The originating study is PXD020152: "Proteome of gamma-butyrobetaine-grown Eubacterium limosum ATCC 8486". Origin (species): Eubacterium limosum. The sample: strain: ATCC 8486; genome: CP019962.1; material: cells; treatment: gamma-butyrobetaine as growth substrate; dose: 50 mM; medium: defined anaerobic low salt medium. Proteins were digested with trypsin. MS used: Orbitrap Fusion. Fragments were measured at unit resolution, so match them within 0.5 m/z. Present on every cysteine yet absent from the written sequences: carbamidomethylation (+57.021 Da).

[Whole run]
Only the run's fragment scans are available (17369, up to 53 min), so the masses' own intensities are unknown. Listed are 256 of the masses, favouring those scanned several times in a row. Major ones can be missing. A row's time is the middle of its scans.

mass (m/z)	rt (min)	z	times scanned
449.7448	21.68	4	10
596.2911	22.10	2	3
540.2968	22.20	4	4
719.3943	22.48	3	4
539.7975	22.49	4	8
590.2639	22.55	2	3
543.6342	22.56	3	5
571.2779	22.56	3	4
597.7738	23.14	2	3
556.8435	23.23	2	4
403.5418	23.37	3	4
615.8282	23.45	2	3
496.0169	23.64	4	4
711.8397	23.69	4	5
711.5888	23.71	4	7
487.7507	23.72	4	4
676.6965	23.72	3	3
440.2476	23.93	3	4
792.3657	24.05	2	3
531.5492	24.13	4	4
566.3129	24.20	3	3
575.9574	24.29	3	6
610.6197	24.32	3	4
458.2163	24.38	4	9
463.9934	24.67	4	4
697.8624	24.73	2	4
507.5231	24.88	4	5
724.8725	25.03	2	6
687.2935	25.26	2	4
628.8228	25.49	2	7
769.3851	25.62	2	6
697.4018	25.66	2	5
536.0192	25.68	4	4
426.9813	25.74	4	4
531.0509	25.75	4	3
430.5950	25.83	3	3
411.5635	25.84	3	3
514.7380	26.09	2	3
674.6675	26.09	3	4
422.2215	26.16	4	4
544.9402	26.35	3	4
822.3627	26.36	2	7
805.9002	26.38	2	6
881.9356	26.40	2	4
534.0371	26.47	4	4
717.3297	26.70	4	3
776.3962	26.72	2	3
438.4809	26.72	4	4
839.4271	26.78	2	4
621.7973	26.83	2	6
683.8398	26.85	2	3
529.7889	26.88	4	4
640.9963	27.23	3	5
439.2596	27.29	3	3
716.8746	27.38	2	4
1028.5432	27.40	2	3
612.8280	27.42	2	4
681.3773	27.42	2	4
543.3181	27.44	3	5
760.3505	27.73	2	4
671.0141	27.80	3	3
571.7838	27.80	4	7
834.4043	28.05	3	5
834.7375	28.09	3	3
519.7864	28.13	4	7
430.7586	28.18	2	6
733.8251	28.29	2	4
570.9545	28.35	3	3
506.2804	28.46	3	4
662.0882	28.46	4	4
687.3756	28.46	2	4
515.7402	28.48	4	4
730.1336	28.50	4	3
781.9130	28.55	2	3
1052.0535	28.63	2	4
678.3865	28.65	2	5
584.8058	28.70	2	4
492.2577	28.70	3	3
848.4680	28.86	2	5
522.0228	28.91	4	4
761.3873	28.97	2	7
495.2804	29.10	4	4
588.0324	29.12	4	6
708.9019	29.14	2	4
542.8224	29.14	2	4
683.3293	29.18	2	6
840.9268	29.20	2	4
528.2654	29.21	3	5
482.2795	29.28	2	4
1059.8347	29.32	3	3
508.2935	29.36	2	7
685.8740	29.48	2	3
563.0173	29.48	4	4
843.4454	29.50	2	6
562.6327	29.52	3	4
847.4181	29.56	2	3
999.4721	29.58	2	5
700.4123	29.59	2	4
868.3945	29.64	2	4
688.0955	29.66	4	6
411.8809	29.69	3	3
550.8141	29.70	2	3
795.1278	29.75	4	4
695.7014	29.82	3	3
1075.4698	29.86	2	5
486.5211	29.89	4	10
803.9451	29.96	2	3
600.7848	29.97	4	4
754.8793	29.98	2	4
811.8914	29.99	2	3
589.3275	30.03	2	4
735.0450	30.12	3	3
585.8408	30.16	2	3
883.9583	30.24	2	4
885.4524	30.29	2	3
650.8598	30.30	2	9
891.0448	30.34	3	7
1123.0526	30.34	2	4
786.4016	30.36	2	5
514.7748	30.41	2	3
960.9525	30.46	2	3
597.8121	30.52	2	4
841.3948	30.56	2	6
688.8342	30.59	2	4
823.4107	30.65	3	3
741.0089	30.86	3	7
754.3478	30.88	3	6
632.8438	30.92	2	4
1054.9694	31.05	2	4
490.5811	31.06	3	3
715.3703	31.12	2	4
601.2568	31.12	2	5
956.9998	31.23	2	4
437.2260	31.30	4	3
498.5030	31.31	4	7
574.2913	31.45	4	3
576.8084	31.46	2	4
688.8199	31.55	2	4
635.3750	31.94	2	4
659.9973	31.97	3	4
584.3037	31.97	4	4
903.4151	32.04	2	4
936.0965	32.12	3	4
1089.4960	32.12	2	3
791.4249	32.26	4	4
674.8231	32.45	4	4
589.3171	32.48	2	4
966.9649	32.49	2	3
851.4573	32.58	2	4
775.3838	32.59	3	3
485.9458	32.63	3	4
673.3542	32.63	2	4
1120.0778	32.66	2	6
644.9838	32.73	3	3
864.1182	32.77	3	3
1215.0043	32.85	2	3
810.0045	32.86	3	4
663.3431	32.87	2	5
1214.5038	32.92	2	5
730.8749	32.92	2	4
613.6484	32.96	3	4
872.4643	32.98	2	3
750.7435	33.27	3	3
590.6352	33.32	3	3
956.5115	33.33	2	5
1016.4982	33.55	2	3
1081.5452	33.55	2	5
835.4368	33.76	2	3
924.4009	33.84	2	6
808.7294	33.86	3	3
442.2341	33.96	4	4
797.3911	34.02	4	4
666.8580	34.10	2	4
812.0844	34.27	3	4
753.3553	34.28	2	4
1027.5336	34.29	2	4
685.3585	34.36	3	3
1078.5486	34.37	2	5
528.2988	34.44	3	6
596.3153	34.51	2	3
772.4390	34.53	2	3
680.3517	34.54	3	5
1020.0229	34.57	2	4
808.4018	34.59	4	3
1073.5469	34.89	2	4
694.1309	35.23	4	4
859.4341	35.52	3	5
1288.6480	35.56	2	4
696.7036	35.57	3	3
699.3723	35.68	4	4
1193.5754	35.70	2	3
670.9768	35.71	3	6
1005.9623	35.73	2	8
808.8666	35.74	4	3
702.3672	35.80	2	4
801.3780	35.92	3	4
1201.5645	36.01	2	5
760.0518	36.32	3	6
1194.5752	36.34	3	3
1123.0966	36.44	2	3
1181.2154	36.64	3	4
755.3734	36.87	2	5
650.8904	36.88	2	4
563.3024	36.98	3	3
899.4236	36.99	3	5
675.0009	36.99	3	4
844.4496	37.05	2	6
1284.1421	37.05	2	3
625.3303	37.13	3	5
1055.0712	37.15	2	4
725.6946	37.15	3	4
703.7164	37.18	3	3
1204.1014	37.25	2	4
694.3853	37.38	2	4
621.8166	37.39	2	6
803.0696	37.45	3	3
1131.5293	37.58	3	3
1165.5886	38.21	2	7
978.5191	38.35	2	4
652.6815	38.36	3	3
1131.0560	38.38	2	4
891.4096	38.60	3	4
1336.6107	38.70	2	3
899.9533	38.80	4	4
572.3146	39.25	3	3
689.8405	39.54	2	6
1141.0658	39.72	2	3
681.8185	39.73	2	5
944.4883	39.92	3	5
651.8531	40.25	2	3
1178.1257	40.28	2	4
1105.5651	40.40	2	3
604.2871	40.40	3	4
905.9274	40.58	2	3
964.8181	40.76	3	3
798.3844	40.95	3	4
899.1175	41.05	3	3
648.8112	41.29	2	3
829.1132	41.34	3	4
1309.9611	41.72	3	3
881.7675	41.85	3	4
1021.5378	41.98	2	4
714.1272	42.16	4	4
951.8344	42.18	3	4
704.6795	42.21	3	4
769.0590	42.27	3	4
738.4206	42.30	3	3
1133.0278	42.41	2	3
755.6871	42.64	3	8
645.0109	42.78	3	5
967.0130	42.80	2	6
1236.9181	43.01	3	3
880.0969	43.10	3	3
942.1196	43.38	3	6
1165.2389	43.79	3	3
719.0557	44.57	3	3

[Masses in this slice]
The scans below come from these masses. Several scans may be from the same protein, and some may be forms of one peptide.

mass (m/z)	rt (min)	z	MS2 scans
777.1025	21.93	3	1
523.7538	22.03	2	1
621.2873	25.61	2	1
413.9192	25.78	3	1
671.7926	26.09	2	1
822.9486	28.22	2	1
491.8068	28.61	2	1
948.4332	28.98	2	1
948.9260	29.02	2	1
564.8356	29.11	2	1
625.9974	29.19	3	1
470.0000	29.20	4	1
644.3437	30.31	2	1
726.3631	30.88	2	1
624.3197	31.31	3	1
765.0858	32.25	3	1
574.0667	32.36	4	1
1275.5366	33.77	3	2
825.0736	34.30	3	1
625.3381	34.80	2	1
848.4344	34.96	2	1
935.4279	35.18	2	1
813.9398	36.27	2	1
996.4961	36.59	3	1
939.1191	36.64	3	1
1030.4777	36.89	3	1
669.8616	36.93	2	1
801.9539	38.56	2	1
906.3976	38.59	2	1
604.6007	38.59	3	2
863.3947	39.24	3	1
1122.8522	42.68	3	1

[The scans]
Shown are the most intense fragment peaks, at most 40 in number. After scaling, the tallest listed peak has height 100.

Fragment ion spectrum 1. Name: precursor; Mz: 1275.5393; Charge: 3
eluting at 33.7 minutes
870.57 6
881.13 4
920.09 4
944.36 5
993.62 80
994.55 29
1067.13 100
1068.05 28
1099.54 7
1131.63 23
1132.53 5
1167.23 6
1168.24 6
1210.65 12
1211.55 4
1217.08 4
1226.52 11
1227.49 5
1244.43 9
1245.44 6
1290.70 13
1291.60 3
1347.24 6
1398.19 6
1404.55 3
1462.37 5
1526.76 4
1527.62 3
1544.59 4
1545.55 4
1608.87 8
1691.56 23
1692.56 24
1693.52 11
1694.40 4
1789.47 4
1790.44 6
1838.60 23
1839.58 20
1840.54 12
Fragment ions: 1099.54 [y11], 881.13 [y17++], 993.62 [y19++], 1067.13 [y20++], 1131.63 [y21++], 1167.23 [y22++], 1210.65 [y23++], 1290.70 [y24++], 1347.24 [y25++], 1462.37 [y27++], 1244.43 [b10], 1404.55 [b11], 1691.56 [b14], 1838.60 [b15], 1789.47 [b32++], 1226.52 [b10-H2O], 1544.59 [b13-H2O], 1227.49 [b10-H2O iso1], 1245.44 [b10 iso1], 1692.56 [b14 iso1], 1839.58 [b15 iso1]
Peptide call: CGEYVYEETICSAEFPQGCIDSESPKPDAAADVE selected as M+1
Confidence: fairly confident, 90%

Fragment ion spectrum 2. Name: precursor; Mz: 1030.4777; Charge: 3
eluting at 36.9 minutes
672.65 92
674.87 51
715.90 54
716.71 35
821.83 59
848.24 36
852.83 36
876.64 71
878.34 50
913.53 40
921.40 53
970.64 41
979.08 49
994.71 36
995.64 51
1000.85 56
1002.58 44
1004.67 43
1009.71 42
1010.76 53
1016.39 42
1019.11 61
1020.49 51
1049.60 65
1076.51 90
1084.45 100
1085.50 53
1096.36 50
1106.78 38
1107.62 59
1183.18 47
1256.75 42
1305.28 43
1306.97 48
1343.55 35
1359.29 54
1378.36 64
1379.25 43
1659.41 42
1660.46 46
Fragment ions: 1343.55 [y12], 848.24 [y15++], 876.64 [y16++], 970.64 [y18++], 1049.60 [y20++], 1106.78 [y21++], 878.34 [b8], 913.53 [b18-H2O++]
Peptide call: AYDNDEGLNTGGMGTYSPNVLFDNAVLNK
Confidence: fairly confident, 90%

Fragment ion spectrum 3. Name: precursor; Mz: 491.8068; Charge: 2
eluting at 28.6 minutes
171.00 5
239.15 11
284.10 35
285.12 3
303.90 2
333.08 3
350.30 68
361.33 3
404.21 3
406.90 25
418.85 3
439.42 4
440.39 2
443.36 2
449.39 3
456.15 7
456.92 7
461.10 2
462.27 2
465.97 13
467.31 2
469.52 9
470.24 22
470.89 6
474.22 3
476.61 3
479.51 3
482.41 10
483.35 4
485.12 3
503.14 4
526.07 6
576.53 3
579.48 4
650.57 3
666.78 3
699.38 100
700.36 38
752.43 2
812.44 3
Fragment ions: 333.08 [y3], 404.21 [y4], 503.14 [y5], 699.38 [y7], 350.30 [y7++], 812.44 [y8], 406.90 [y8++], 171.00 [b2], 284.10 [b3], 579.48 [b6], 462.27 [b5-H2O], 482.41 [p-H2O++], 700.36 [y7 iso1]
Peptide call: GIIPVVATGR
Confidence: confident, 99%

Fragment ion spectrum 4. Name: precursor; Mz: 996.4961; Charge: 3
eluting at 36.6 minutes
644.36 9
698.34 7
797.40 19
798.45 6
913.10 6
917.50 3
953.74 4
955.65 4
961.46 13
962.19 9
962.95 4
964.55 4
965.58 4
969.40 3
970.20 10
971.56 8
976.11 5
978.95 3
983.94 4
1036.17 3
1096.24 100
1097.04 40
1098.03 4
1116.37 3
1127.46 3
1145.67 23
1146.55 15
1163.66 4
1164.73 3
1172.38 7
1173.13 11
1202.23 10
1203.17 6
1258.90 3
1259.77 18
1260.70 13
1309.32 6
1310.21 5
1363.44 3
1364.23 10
Fragment ions: 644.36 [y6], 917.50 [y8], 913.10 [y15++], 1096.24 [y18++], 1202.23 [y20++], 1259.77 [y21++], 1309.32 [y22++], 698.34 [b7], 797.40 [b8], 1163.66 [b11], 971.56 [b17++], 1036.17 [b18++], 1145.67 [y19++ or b11-H2O], 798.45 [b8 iso1], 1164.73 [b11 iso1]
Peptide call: AGEIVDLVPLRPMNYCLECIPEGVDK
Confidence: confident, 99%

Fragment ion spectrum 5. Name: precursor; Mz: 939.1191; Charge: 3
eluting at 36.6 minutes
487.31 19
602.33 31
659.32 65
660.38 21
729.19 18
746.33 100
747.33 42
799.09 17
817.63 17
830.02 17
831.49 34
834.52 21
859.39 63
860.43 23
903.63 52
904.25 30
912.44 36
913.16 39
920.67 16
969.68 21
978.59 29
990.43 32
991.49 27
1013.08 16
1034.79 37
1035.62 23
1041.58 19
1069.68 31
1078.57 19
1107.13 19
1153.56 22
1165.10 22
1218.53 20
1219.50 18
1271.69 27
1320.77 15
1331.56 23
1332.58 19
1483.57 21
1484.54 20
Fragment ions: 487.31 [y5], 602.33 [y6], 659.32 [y7], 746.33 [y8], 859.39 [y9], 990.43 [y10], 1153.56 [y11], 1483.57 [y15], 799.09 [y16++], 834.52 [y17++], 1165.10 [y23++], 1218.53 [b11], 1331.56 [b12], 831.49 [b16++], 913.16 [b17++], 978.59 [b18++], 1034.79 [b19++], 1078.57 [b20++], 1107.13 [b21++], 1320.77 [b26++], 1069.68 [b20-H2O++], 660.38 [y7 iso1], 747.33 [y8 iso1], 860.43 [y9 iso1], 1219.50 [b11 iso1], 1332.58 [b12 iso1], 1484.54 [y15 iso1]
Peptide call: IDKEGWFAAEAIGGTDYMLSGN(+0.98)GGVVR selected as M+1
Confidence: leaning, 80%

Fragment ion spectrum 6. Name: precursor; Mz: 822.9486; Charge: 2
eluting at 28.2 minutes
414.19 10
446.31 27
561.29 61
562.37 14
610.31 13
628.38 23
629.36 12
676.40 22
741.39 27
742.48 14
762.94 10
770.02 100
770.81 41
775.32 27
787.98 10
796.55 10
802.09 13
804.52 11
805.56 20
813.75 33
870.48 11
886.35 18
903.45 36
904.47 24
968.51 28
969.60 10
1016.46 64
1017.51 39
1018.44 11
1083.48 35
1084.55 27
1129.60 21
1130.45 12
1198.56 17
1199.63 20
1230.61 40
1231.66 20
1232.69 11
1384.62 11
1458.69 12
Fragment ions: 1129.60 [y10], 1230.61 [y11], 414.19 [b4], 1384.62 [b13], 870.48 [b8-NH3], 968.51 [b9-H2O], 813.75 [p-H2O++], 969.60 [b9-H2O iso1], 1130.45 [y10 iso1], 1231.66 [y11 iso1]
Peptide call: VGQETTDRVVELGIK selected as M+1
Confidence: tentative, 40%

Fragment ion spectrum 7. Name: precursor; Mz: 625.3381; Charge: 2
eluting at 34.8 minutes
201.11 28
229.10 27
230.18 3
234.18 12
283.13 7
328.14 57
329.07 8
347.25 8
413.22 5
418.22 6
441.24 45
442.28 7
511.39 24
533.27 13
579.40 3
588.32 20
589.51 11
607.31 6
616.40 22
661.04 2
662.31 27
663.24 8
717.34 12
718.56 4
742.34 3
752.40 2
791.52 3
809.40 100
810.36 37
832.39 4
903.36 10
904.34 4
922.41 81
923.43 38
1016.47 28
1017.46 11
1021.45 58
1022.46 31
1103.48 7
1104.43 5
Fragment ions: 234.18 [y2], 347.25 [y3], 418.22 [y4], 533.27 [y5], 662.31 [y6], 809.40 [y7], 922.41 [y8], 1021.45 [y9], 511.39 [y9++], 229.10 [b2], 328.14 [b3], 441.24 [b4], 588.32 [b5], 717.34 [b6], 832.39 [b7], 903.36 [b8], 1016.47 [b9], 1103.48 [b10], 791.52 [y7-H2O], 201.11 [a2], 413.22 [a4], 616.40 [p-H2O++], 442.28 [b4 iso1], 663.24 [y6 iso1], 810.36 [y7 iso1], 904.34 [b8 iso1], 923.43 [y8 iso1], 1017.46 [b9 iso1], 1022.46 [y9 iso1], 1104.43 [b10 iso1]
Peptide call: DIVIFEDALSK
Confidence: confident, 99%

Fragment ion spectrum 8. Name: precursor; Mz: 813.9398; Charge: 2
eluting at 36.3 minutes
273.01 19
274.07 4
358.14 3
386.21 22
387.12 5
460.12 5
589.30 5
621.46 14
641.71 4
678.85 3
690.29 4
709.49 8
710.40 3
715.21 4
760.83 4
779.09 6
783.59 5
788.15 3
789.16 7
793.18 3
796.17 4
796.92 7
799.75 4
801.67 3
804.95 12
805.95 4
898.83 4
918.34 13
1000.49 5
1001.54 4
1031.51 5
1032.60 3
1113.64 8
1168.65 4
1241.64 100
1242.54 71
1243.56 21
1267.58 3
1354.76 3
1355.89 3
Fragment ions: 460.12 [y4], 589.30 [y5], 690.29 [y6], 918.34 [y8], 1031.51 [y9], 1241.64 [y11], 621.46 [y11++], 1354.76 [y12], 273.01 [b3], 386.21 [b4], 709.49 [b7], 358.14 [a4], 804.95 [p-H2O++], 387.12 [b4 iso1], 710.40 [b7 iso1], 1032.60 [y9 iso1], 1242.54 [y11 iso1], 1355.89 [y12 iso1]
Peptide call: NSAIPLLDLTEVDAR
Confidence: confident, 99%

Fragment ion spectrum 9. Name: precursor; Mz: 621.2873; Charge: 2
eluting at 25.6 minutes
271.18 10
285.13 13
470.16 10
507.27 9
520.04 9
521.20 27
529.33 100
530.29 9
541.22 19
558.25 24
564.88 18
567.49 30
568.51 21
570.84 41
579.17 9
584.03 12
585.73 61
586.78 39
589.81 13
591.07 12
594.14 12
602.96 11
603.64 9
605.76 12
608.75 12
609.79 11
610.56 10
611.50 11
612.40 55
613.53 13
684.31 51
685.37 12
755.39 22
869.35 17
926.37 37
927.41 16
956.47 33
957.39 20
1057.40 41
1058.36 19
Fragment ions: 521.20 [y4], 684.31 [y5], 755.39 [y6], 869.35 [y7], 926.37 [y8], 1057.40 [y9], 529.33 [y9++], 564.88 [y10++], 558.25 [b6], 470.16 [b5-NH3], 541.22 [b6-NH3], 612.40 [p-H2O++], 685.37 [y5 iso1], 927.41 [y8 iso1], 1058.36 [y9 iso1]
Peptide call: IAMGNAYDCVK
Confidence: confident, 99%

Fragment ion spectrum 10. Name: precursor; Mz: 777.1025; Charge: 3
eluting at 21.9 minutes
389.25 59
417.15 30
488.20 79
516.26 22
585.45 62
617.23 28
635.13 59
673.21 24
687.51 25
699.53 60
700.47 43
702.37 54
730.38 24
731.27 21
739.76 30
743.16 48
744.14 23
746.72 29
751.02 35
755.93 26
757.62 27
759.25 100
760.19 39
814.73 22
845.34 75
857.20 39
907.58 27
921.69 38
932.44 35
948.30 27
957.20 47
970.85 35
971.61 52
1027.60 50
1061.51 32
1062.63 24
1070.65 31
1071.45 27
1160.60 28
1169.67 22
Fragment ions: 389.25 [y3], 488.20 [y4], 617.23 [y5], 730.38 [y6], 845.34 [y7], 932.44 [y8], 1061.51 [y9], 1160.60 [y10], 814.73 [y15++], 907.58 [y17++], 957.20 [y18++], 417.15 [b4], 516.26 [b5], 702.37 [b7], 1070.65 [b11], 1169.67 [b12], 585.45 [b12++], 635.13 [b13++], 699.53 [b14++], 743.16 [b15++], 857.20 [b17++], 921.69 [b18++], 970.85 [b19++], 1027.60 [b20++], 1062.63 [y9 iso1]
Peptide call: VFGIVSVSPAIVVESDIEVIEK
Confidence: confident, 99%

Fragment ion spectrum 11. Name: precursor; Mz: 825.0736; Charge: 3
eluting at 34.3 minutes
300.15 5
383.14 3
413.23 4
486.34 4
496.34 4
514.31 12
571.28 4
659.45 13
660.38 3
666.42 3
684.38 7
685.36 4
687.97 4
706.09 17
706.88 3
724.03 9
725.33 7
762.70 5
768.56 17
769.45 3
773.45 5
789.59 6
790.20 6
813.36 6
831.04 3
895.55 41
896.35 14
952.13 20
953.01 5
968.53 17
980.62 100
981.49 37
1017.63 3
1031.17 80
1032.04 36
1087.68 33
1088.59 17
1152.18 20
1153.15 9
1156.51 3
Fragment ions: 725.33 [y7], 659.45 [y12++], 724.03 [y13++], 773.45 [y14++], 831.04 [y15++], 895.55 [y16++], 952.13 [y17++], 980.62 [y18++], 1031.17 [y19++], 1087.68 [y20++], 1152.18 [y21++], 768.56 [y21+++], 300.15 [b3], 413.23 [b4], 514.31 [b5], 684.38 [b7], 813.36 [b8], 1156.51 [b11], 496.34 [b5-H2O], 666.42 [b7-H2O], 685.36 [b7 iso1]
Peptide call: GLEITGIEDVEGCEVFHAGTALR
Confidence: confident, 99%

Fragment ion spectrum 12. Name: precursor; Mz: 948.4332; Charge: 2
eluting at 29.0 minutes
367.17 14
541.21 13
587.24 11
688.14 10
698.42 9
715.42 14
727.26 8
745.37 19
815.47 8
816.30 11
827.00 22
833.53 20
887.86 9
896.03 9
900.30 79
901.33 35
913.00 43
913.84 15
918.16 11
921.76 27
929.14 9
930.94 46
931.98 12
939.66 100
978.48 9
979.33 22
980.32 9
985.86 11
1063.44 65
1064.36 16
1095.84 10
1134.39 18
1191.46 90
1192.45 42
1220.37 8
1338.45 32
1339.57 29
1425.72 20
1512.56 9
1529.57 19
Fragment ions: 367.17 [y3], 587.24 [y5], 715.42 [y6], 900.30 [y8], 1063.44 [y9], 1134.39 [y10], 1191.46 [y11], 1338.45 [y12], 1425.72 [y13], 827.00 [y15++], 833.53 [b8], 1529.57 [b14], 698.42 [y6-NH3], 541.21 [b5-NH3], 688.14 [b6-NH3], 745.37 [b7-NH3], 815.47 [b8-H2O], 816.30 [b8-NH3], 978.48 [b9-H2O], 979.33 [b9-NH3], 1512.56 [b14-NH3], 939.66 [p-H2O++], 901.33 [y8 iso1], 980.32 [b9-NH3 iso1], 1064.36 [y9 iso1], 1192.45 [y11 iso1], 1339.57 [y12 iso1]
Peptide call: QDLNSFGAYGQQGYGYK
Confidence: confident, 99%

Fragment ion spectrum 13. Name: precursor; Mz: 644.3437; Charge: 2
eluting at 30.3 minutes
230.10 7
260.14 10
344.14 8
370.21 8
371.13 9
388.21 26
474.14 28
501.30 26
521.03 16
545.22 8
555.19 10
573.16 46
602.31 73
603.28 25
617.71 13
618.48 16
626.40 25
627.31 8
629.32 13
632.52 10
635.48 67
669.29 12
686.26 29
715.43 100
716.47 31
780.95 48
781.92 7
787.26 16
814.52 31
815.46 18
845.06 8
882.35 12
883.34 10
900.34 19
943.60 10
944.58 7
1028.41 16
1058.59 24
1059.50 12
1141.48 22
Fragment ions: 260.14 [y2], 388.21 [y3], 501.30 [y4], 602.31 [y5], 715.43 [y6], 814.52 [y7], 943.60 [y8], 1058.59 [y9], 230.10 [b2], 474.14 [b4], 573.16 [b5], 686.26 [b6], 787.26 [b7], 900.34 [b8], 1028.41 [b9], 1141.48 [b10], 370.21 [y3-H2O], 371.13 [y3-NH3], 555.19 [b5-H2O], 669.29 [b6-NH3], 882.35 [b8-H2O], 545.22 [a5], 635.48 [p-H2O++], 603.28 [y5 iso1], 716.47 [y6 iso1], 815.46 [y7 iso1], 944.58 [y8 iso1], 1059.50 [y9 iso1]
Peptide call: NDDEVLTLQIK
Confidence: confident, 99%

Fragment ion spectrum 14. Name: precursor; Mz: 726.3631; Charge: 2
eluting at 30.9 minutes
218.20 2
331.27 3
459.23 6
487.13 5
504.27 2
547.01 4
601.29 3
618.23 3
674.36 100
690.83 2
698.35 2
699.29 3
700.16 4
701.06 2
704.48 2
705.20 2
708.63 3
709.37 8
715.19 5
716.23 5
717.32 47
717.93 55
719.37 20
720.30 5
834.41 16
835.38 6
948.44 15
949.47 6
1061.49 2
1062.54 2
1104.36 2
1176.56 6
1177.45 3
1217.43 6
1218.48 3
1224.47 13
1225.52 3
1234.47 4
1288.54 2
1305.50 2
Fragment ions: 218.20 [y2], 331.27 [y3], 459.23 [y4], 719.37 [y6], 834.41 [y7], 948.44 [y8], 1061.49 [y9], 1176.56 [y10], 504.27 [b4], 618.23 [b5], 1234.47 [b10], 1305.50 [b11], 487.13 [b4-NH3], 601.29 [b5-NH3], 715.19 [b6-H2O], 1104.36 [b9-NH3], 1217.43 [b10-NH3], 1288.54 [b11-NH3], 717.32 [p-H2O++], 720.30 [y6 iso1], 835.38 [y7 iso1], 949.47 [y8 iso1], 1177.45 [y10 iso1], 1218.48 [b10-NH3 iso1]
Peptide call: QFDLNDPYQIAK
Confidence: confident, 99%

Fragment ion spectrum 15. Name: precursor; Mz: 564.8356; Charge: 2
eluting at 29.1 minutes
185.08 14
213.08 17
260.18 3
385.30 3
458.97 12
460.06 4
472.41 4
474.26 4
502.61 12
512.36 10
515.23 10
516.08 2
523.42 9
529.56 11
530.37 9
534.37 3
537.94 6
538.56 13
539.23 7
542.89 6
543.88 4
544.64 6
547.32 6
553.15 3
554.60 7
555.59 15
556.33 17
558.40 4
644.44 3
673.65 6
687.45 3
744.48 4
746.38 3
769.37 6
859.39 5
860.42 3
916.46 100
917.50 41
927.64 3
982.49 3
Fragment ions: 260.18 [y2], 687.45 [y6], 744.48 [y7], 859.39 [y8], 916.46 [y9], 458.97 [y9++], 515.23 [y10++], 213.08 [b2], 385.30 [b4], 982.49 [b10], 539.23 [b6-NH3], 185.08 [a2], 555.59 [p-H2O++], 860.42 [y8 iso1], 917.50 [y9 iso1]
Peptide call: VIGN(+0.98)GNLSIIK
Confidence: confident, 99%

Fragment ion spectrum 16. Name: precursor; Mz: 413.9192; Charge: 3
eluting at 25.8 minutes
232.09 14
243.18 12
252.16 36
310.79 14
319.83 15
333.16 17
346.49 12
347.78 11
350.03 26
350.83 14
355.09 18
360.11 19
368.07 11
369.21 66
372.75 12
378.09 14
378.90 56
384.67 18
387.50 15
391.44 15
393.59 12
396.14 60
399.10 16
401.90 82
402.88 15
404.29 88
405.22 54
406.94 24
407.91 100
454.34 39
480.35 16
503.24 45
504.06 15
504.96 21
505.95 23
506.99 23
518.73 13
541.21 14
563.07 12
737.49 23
Compared with scan 3, the neutral mass is about 257.14 Da heavier. The peaks in common include scan 3's y3, y4, y5 and y8++. Shifted by that mass: that scan's b3 to 541.21 (b5 here).
Fragment ions: 232.09 [y2], 333.16 [y3], 404.29 [y4], 503.24 [y5], 252.16 [y5++], 406.94 [y8++], 541.21 [b5], 319.83 [b6++], 737.49 [b7], 369.21 [b7++], 454.34 [b9++], 504.96 [b10++], 407.91 [p-H2O+++], 504.06 [y5 iso1]
Peptide call: EKGIIPVVATGR
Confidence: confident, 99%

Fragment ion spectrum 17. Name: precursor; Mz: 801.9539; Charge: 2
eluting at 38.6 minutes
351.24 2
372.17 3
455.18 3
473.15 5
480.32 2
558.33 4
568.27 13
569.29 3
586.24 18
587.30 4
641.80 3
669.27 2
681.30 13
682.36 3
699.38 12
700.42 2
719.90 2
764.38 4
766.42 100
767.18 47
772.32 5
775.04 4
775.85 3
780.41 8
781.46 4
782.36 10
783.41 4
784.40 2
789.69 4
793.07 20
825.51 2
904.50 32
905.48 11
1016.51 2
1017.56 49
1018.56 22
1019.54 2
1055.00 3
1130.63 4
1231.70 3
Fragment ions: 351.24 [y3], 480.32 [y4], 904.50 [y8], 1017.56 [y9], 1130.63 [y10], 1231.70 [y11], 372.17 [b3], 473.15 [b4], 586.24 [b5], 699.38 [b6], 455.18 [b4-H2O], 568.27 [b5-H2O], 681.30 [b6-H2O], 782.36 [b7-H2O], 558.33 [a5], 793.07 [p-H2O++], 587.30 [b5 iso1], 700.42 [b6 iso1], 905.48 [y8 iso1], 1018.56 [y9 iso1]
Peptide call: IEETILTPIIEGFK
Confidence: confident, 99%

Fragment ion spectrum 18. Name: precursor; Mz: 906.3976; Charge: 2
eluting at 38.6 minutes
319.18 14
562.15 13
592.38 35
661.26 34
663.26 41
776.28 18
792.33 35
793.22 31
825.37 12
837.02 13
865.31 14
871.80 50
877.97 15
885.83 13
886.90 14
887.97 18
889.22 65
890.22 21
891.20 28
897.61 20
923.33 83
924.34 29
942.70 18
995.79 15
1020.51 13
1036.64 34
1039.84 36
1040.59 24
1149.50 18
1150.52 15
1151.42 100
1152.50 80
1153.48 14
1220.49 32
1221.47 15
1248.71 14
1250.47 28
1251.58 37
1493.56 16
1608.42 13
Fragment ions: 319.18 [y3], 592.38 [y5], 663.26 [y6], 792.33 [y7], 923.33 [y8], 1036.64 [y9], 1151.42 [y10], 1250.47 [y11], 562.15 [b5], 661.26 [b6], 776.28 [b7], 1020.51 [b9], 1149.50 [b10], 1220.49 [b11], 1493.56 [b13], 897.61 [p-H2O++], 924.34 [y8 iso1], 1150.52 [b10 iso1], 1152.50 [y10 iso1], 1221.47 [b11 iso1]
Peptide call: MDSDLVDIMEACIDGK
Confidence: confident, 99%

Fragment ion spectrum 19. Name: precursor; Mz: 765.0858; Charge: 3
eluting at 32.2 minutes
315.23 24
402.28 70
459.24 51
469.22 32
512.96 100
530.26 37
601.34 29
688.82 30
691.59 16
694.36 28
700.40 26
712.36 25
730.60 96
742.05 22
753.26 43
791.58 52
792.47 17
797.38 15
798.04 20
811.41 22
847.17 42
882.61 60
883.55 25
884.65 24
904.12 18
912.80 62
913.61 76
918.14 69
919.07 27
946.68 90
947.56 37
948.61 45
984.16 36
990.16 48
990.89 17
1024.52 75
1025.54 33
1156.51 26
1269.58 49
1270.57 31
Fragment ions: 315.23 [y3], 402.28 [y4], 459.24 [y5], 530.26 [y6], 601.34 [y7], 700.40 [y8], 1024.52 [y12], 512.96 [y12++], 691.59 [y15++], 742.05 [y16++], 791.58 [y17++], 912.80 [y20++], 948.61 [y21++], 984.16 [y22++], 469.22 [b6], 712.36 [b9], 811.41 [b10], 1156.51 [b13], 1269.58 [b14], 797.38 [b18++], 847.17 [b19++], 882.61 [b20++], 918.14 [b21++], 946.68 [b22++], 990.16 [b23++], 904.12 [y20-H2O++], 694.36 [b9-H2O], 1025.54 [y12 iso1], 1270.57 [b14 iso1]
Peptide call: GAVVAAGSVVTEDIPAGVVAAGSPAK
Confidence: confident, 99%

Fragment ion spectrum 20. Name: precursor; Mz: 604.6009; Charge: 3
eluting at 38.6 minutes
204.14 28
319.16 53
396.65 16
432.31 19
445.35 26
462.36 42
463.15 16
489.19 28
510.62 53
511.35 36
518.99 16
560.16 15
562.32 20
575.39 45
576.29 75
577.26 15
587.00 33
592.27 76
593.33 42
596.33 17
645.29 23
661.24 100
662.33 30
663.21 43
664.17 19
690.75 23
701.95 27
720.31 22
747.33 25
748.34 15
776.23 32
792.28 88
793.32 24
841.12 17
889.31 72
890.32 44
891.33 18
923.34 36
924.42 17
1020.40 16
Same neutral mass as scan 18, at another charge and at about the same time. Shared peaks include that scan's b6, b7, b9, y3, y5, y6, y7 and y8.
Fragment ions: 204.14 [y2], 319.16 [y3], 432.31 [y4], 592.27 [y5], 663.21 [y6], 792.28 [y7], 396.65 [y7++], 923.34 [y8], 462.36 [y8++], 518.99 [y9++], 576.29 [y10++], 841.12 [y15++], 661.24 [b6], 776.23 [b7], 889.31 [b8], 445.35 [b8++], 1020.40 [b9], 510.62 [b9++], 575.39 [b10++], 690.75 [b12++], 747.33 [b13++], 645.29 [y6-H2O], 662.33 [b6 iso1], 664.17 [y6 iso1], 793.32 [y7 iso1], 890.32 [b8 iso1], 924.42 [y8 iso1]
Peptide call: MDSDLVDIMEACIDGK
Confidence: confident, 99%

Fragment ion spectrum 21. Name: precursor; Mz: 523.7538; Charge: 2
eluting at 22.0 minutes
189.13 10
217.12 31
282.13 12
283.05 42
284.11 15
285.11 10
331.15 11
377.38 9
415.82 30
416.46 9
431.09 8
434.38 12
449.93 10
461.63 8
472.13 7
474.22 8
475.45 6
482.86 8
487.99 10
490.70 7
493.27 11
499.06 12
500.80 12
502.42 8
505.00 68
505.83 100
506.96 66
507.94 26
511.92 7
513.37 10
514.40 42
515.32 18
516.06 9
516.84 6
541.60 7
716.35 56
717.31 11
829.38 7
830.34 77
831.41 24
Fragment ions: 377.38 [y3], 716.35 [y6], 830.34 [y7], 415.82 [y7++], 217.12 [b2], 331.15 [b3], 189.13 [a2], 514.40 [p-H2O++], 717.31 [y6 iso1], 831.41 [y7 iso1]
Peptide call: SENPLETEK
Confidence: confident, 99%

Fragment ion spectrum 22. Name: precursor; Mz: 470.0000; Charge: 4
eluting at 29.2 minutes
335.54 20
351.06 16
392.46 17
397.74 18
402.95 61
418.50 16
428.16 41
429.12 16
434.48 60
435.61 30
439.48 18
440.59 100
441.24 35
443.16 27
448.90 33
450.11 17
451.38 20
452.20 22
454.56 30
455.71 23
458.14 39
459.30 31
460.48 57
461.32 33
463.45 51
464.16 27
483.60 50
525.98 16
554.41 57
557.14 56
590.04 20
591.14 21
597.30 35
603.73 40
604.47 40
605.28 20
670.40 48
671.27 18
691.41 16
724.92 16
Fragment ions: 428.16 [y4], 557.14 [y5], 670.40 [y6], 440.59 [b9++], 525.98 [b11++], 554.41 [b12++], 603.73 [b13++], 724.92 [b15++], 429.12 [y4 iso1], 671.27 [y6 iso1]
Peptide call: NCHIGAGAVVAGVLEPPSK selected as M+1
Confidence: fairly confident, 90%

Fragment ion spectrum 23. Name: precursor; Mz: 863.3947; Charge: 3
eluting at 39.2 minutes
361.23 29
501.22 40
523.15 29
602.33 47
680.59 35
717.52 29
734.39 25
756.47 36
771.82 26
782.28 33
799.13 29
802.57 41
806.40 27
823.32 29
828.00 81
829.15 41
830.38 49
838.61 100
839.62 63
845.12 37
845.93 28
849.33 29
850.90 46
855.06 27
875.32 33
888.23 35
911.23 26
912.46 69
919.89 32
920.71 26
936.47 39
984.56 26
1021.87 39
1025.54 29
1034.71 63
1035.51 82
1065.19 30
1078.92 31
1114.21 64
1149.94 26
Fragment ions: none made
Peptide call: unassigned

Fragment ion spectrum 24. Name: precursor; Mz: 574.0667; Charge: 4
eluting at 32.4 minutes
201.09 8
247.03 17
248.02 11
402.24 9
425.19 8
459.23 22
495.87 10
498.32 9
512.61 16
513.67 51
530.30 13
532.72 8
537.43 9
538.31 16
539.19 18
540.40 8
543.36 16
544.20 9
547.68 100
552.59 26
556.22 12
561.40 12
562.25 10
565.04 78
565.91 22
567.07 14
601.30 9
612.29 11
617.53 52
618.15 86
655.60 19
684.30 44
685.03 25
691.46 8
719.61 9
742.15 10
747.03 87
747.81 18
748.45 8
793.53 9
Same neutral mass as scan 19, at another charge and at about the same time. The peaks in common include that scan's y4, y5, y6, y7, y15++ and y16++.
Fragment ions: 402.24 [y4], 459.23 [y5], 530.30 [y6], 601.30 [y7], 691.46 [y15++], 742.15 [y16++], 684.30 [b15++], 719.61 [b16++], 201.09 [y2-NH3], 793.53 [b10-H2O]
Peptide call: GAVVAAGSVVTEDIPAGVVAAGSPAK
Confidence: fairly confident, 90%

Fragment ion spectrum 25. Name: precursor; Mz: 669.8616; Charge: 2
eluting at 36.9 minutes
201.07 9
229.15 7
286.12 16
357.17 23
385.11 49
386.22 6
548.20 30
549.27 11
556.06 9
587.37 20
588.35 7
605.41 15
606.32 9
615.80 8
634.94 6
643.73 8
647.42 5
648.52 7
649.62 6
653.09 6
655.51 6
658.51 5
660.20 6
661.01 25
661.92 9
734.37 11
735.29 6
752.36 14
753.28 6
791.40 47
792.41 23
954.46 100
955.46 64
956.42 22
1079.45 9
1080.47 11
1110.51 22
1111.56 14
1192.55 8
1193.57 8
Fragment ions: 587.37 [y5], 734.37 [y6], 791.40 [y7], 954.46 [y8], 1110.51 [y10], 556.06 [y10++], 229.15 [b2], 286.12 [b3], 385.11 [b4], 548.20 [b5], 605.41 [b6], 752.36 [b7], 1079.45 [b10], 1192.55 [b11], 201.07 [a2], 357.17 [a4], 661.01 [p-H2O++], 386.22 [b4 iso1], 549.27 [b5 iso1], 588.35 [y5 iso1], 753.28 [b7 iso1], 792.41 [y7 iso1], 955.46 [y8 iso1], 1111.56 [y10 iso1]
Peptide call: DIGVYGFPMVIK
Confidence: confident, 99%

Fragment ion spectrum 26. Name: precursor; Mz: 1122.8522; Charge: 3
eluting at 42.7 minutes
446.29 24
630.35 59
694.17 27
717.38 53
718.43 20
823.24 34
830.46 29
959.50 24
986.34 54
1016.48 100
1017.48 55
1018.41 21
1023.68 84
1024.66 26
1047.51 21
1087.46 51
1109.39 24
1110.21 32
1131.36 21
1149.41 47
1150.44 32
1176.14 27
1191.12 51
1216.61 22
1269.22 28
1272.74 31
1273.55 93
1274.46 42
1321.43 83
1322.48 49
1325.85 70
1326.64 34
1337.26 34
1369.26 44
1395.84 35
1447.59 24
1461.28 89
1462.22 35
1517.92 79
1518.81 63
Fragment ions: 446.29 [y4], 630.35 [y6], 717.38 [y7], 830.46 [y8], 959.50 [y9], 1016.48 [y10], 1087.46 [y11], 1216.61 [y12], 1273.55 [y13], 1023.68 [y20++], 1109.39 [y22++], 1191.12 [y23++], 1272.74 [y24++], 1337.26 [y25++], 1447.59 [y27++], 694.17 [b7], 823.24 [b8], 986.34 [b9], 1149.41 [b10], 1321.43 [b12], 1047.51 [b19++], 1176.14 [b22++], 1269.22 [b24++], 1325.85 [b25++], 1369.26 [b26++], 1461.28 [b28++], 1517.92 [b29++], 1131.36 [b10-H2O or b21-H2O++], 718.43 [y7 iso1], 1017.48 [y10 iso1], 1150.44 [b10 iso1], 1274.46 [y13 iso1], 1322.48 [b12 iso1]
Peptide call: SSDLAGYEYYGDPSACMIIGEAGEISALLDAK
Confidence: fairly confident, 90%

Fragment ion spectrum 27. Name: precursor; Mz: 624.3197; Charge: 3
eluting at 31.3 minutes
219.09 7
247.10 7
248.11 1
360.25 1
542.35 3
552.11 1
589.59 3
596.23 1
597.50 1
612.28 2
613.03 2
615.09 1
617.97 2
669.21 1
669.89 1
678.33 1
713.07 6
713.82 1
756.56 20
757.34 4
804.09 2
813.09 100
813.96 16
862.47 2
Fragment ions: 713.07 [y12++], 756.56 [y13++], 813.09 [y14++], 542.35 [y14+++], 862.47 [y15++], 247.10 [b2], 219.09 [a2]
Peptide call: FVISSTDFDKLDEVQK
Confidence: fairly confident, 90%

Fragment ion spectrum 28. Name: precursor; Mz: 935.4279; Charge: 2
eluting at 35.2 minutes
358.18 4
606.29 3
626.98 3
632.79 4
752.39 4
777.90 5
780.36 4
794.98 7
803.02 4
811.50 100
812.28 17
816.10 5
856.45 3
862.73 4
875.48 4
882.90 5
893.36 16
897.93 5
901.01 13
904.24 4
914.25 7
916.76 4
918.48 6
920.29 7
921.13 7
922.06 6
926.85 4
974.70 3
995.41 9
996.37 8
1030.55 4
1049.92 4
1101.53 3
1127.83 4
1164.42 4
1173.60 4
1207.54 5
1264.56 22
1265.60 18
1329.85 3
Fragment ions: 752.39 [y6], 995.41 [y8], 1264.56 [y11], 632.79 [y11++], 811.50 [y14++], 606.29 [b5], 875.48 [b8], 920.29 [y7-H2O], 914.25 [b9-H2O], 1265.60 [y11 iso1]
Peptide call: TFPEMPTAGWADEYVR
Confidence: fairly confident, 90%

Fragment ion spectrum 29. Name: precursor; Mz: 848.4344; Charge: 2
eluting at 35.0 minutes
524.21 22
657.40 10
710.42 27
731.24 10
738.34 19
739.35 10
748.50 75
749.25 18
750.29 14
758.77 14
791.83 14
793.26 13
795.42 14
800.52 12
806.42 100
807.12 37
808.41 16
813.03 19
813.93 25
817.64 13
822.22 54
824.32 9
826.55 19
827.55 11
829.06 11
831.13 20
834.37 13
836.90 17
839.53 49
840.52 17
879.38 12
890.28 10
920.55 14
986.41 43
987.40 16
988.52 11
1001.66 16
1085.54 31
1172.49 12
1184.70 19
Fragment ions: 738.34 [y6], 986.41 [y8], 1085.54 [y9], 1184.70 [y10], 748.50 [y13++], 710.42 [b7], 739.35 [y6 iso1], 987.40 [y8 iso1]
Peptide call: LSPDVVVFTGDLYDR
Confidence: confident, 99%

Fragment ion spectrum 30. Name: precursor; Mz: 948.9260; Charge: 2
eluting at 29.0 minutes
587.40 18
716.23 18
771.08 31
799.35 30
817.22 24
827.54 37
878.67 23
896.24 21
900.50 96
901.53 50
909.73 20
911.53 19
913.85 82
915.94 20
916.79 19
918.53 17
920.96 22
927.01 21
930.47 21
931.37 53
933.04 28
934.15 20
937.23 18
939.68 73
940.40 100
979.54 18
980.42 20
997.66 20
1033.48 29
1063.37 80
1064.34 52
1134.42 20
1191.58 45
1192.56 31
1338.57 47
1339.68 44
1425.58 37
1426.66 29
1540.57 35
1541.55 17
Against scan 12, the neutral mass is about 0.99 Da heavier. The peaks in common include scan 12's y5, y8, y9, y10, y11, y12 and y13.
Fragment ions: 587.40 [y5], 900.50 [y8], 1063.37 [y9], 1134.42 [y10], 1191.58 [y11], 1338.57 [y12], 1425.58 [y13], 1540.57 [y14], 771.08 [y14++], 827.54 [y15++], 817.22 [b8-NH3], 979.54 [b9-H2O], 980.42 [b9-NH3], 939.68 [p-H2O++], 901.53 [y8 iso1], 1064.34 [y9 iso1], 1192.56 [y11 iso1], 1339.68 [y12 iso1], 1426.66 [y13 iso1], 1541.55 [y14 iso1]
Peptide call: QDLN(+0.98)SFGAYGQQGYGYK
Confidence: fairly confident, 90%

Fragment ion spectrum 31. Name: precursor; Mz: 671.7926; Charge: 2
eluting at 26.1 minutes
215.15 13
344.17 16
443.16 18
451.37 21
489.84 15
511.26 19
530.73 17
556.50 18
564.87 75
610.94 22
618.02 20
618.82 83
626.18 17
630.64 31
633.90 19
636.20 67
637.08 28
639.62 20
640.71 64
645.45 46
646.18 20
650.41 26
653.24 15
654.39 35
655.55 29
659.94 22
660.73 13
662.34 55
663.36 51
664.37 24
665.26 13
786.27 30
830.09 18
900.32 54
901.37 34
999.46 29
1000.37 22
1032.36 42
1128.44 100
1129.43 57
Fragment ions: 511.26 [y4], 626.18 [y5], 786.27 [y6], 900.32 [y7], 999.46 [y8], 1128.44 [y9], 564.87 [y9++], 215.15 [b2], 344.17 [b3], 443.16 [b4], 662.34 [p-H2O++], 901.37 [y7 iso1], 1000.37 [y8 iso1], 1129.43 [y9 iso1]
Peptide call: TIEVNCDFCGK
Confidence: confident, 99%

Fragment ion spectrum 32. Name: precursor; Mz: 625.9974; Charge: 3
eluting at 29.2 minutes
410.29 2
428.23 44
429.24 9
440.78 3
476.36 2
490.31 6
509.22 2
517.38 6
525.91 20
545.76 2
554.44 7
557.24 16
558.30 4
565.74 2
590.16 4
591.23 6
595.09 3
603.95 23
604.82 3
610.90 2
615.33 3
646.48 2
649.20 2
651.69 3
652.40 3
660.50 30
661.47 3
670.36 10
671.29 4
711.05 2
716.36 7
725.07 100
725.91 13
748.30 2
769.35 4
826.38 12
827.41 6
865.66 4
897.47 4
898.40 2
Fragment ions: 428.23 [y4], 557.24 [y5], 670.36 [y6], 769.35 [y7], 826.38 [y8], 897.47 [y9], 525.91 [b11++], 603.95 [b13++], 660.50 [b14++], 725.07 [b15++], 429.24 [y4 iso1], 558.30 [y5 iso1], 671.29 [y6 iso1], 827.41 [y8 iso1], 898.40 [y9 iso1]
Peptide call: NCHIGAGAVVAGVLEPPSK
Confidence: fairly confident, 90%

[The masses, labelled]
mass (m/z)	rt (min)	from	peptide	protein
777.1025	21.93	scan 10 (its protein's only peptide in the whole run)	VFGIVSVSPAIVVESDIEVIEK	thiI (rests on one peptide)
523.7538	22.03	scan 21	SENPLETEK	hslO
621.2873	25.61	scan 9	IAMGNAYDCVK	Uncharacterized protein (A0AAC9W2U8)
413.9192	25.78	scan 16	EKGIIPVVATGR	Uncharacterized protein (A0AAC9W2U8)
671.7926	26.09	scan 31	TIEVNCDFCGK	hslO
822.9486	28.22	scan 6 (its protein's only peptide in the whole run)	VGQETTDRVVELGIK selected as M+1 (only a guess)	rex, if the peptide is right (rests on one peptide)
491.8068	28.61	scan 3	GIIPVVATGR	Uncharacterized protein (A0AAC9W2U8)
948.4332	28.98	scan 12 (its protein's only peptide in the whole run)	QDLNSFGAYGQQGYGYK	rex (rests on one peptide)
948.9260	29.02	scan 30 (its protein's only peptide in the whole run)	QDLN(+0.98)SFGAYGQQGYGYK	rex (rests on one peptide)
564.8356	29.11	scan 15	VIGN(+0.98)GNLSIIK	hslO
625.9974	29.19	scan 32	NCHIGAGAVVAGVLEPPSK	dapH
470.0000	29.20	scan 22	NCHIGAGAVVAGVLEPPSK selected as M+1	dapH
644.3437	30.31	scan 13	NDDEVLTLQIK	hslO
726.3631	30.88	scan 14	QFDLNDPYQIAK	dapH
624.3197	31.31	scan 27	FVISSTDFDKLDEVQK	Uncharacterized protein (A0AAC9W2U8)
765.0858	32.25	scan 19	GAVVAAGSVVTEDIPAGVVAAGSPAK	dapH
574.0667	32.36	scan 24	GAVVAAGSVVTEDIPAGVVAAGSPAK	dapH
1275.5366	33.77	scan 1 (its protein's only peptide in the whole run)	CGEYVYEETICSAEFPQGCIDSESPKPDAAADVE selected as M+1	Uncharacterized protein (A0AAC9QUH8) (rests on one peptide)
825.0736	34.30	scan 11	GLEITGIEDVEGCEVFHAGTALR	purD
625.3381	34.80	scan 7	DIVIFEDALSK	Uncharacterized protein (A0AAC9W2U8)
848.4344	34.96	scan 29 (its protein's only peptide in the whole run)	LSPDVVVFTGDLYDR	Metallophosphoesterase (A0ABT5UNP0) (rests on one peptide)
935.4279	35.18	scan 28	TFPEMPTAGWADEYVR	Uncharacterized protein (A0AAC9W2U8)
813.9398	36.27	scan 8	NSAIPLLDLTEVDAR	dapH
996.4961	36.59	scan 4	AGEIVDLVPLRPMNYCLECIPEGVDK	Uncharacterized protein (A0AAC9W2U8)
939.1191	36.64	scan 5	IDKEGWFAAEAIGGTDYMLSGN(+0.98)GGVVR selected as M+1 (uncertain)	Uncharacterized protein (A0AAC9W2U8), if the peptide is right
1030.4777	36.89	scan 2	AYDNDEGLNTGGMGTYSPNVLFDNAVLNK	purD
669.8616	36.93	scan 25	DIGVYGFPMVIK	purD
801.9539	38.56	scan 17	IEETILTPIIEGFK	purD
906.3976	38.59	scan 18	MDSDLVDIMEACIDGK	purD
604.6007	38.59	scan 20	MDSDLVDIMEACIDGK	purD
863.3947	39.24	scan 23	unknown	-
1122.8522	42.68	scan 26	SSDLAGYEYYGDPSACMIIGEAGEISALLDAK	dapH

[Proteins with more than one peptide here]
- Scans 2, 11, 17, 18, 20 and 25: 5 peptides of Phosphoribosylamine--glycine ligase (purD, A0AAC9W3Q1). These scans cover residues 132-143, 216-244, 246-259, 301-316 and 346-368 of its 418 residues.
- Scans 3, 4, 7, 9, 16, 27 and 28: 7 peptides of Uncharacterized protein (B2M23_07360, A0AAC9W2U8). These scans cover residues 34-45, 77-87, 119-134, 160-175, 177-202 and 240-250 of its 274 residues. Scan 5 may belong here too.
- Scans 8, 14, 19, 22, 24, 26 and 32: 5 peptides of 2,3,4,5-tetrahydropyridine-2,6-dicarboxylate N-acetyltransferase (dapH, A0AAC9QU90). These scans cover residues 9-20, 41-72, 87-101, 153-171 and 197-222 of its 243 residues.
- Scans 13, 15, 21 and 31: 4 peptides of 33 kDa chaperonin (hslO, A0ABT5UTP3). These scans cover residues 59-69, 98-117 and 261-271 of its 302 residues.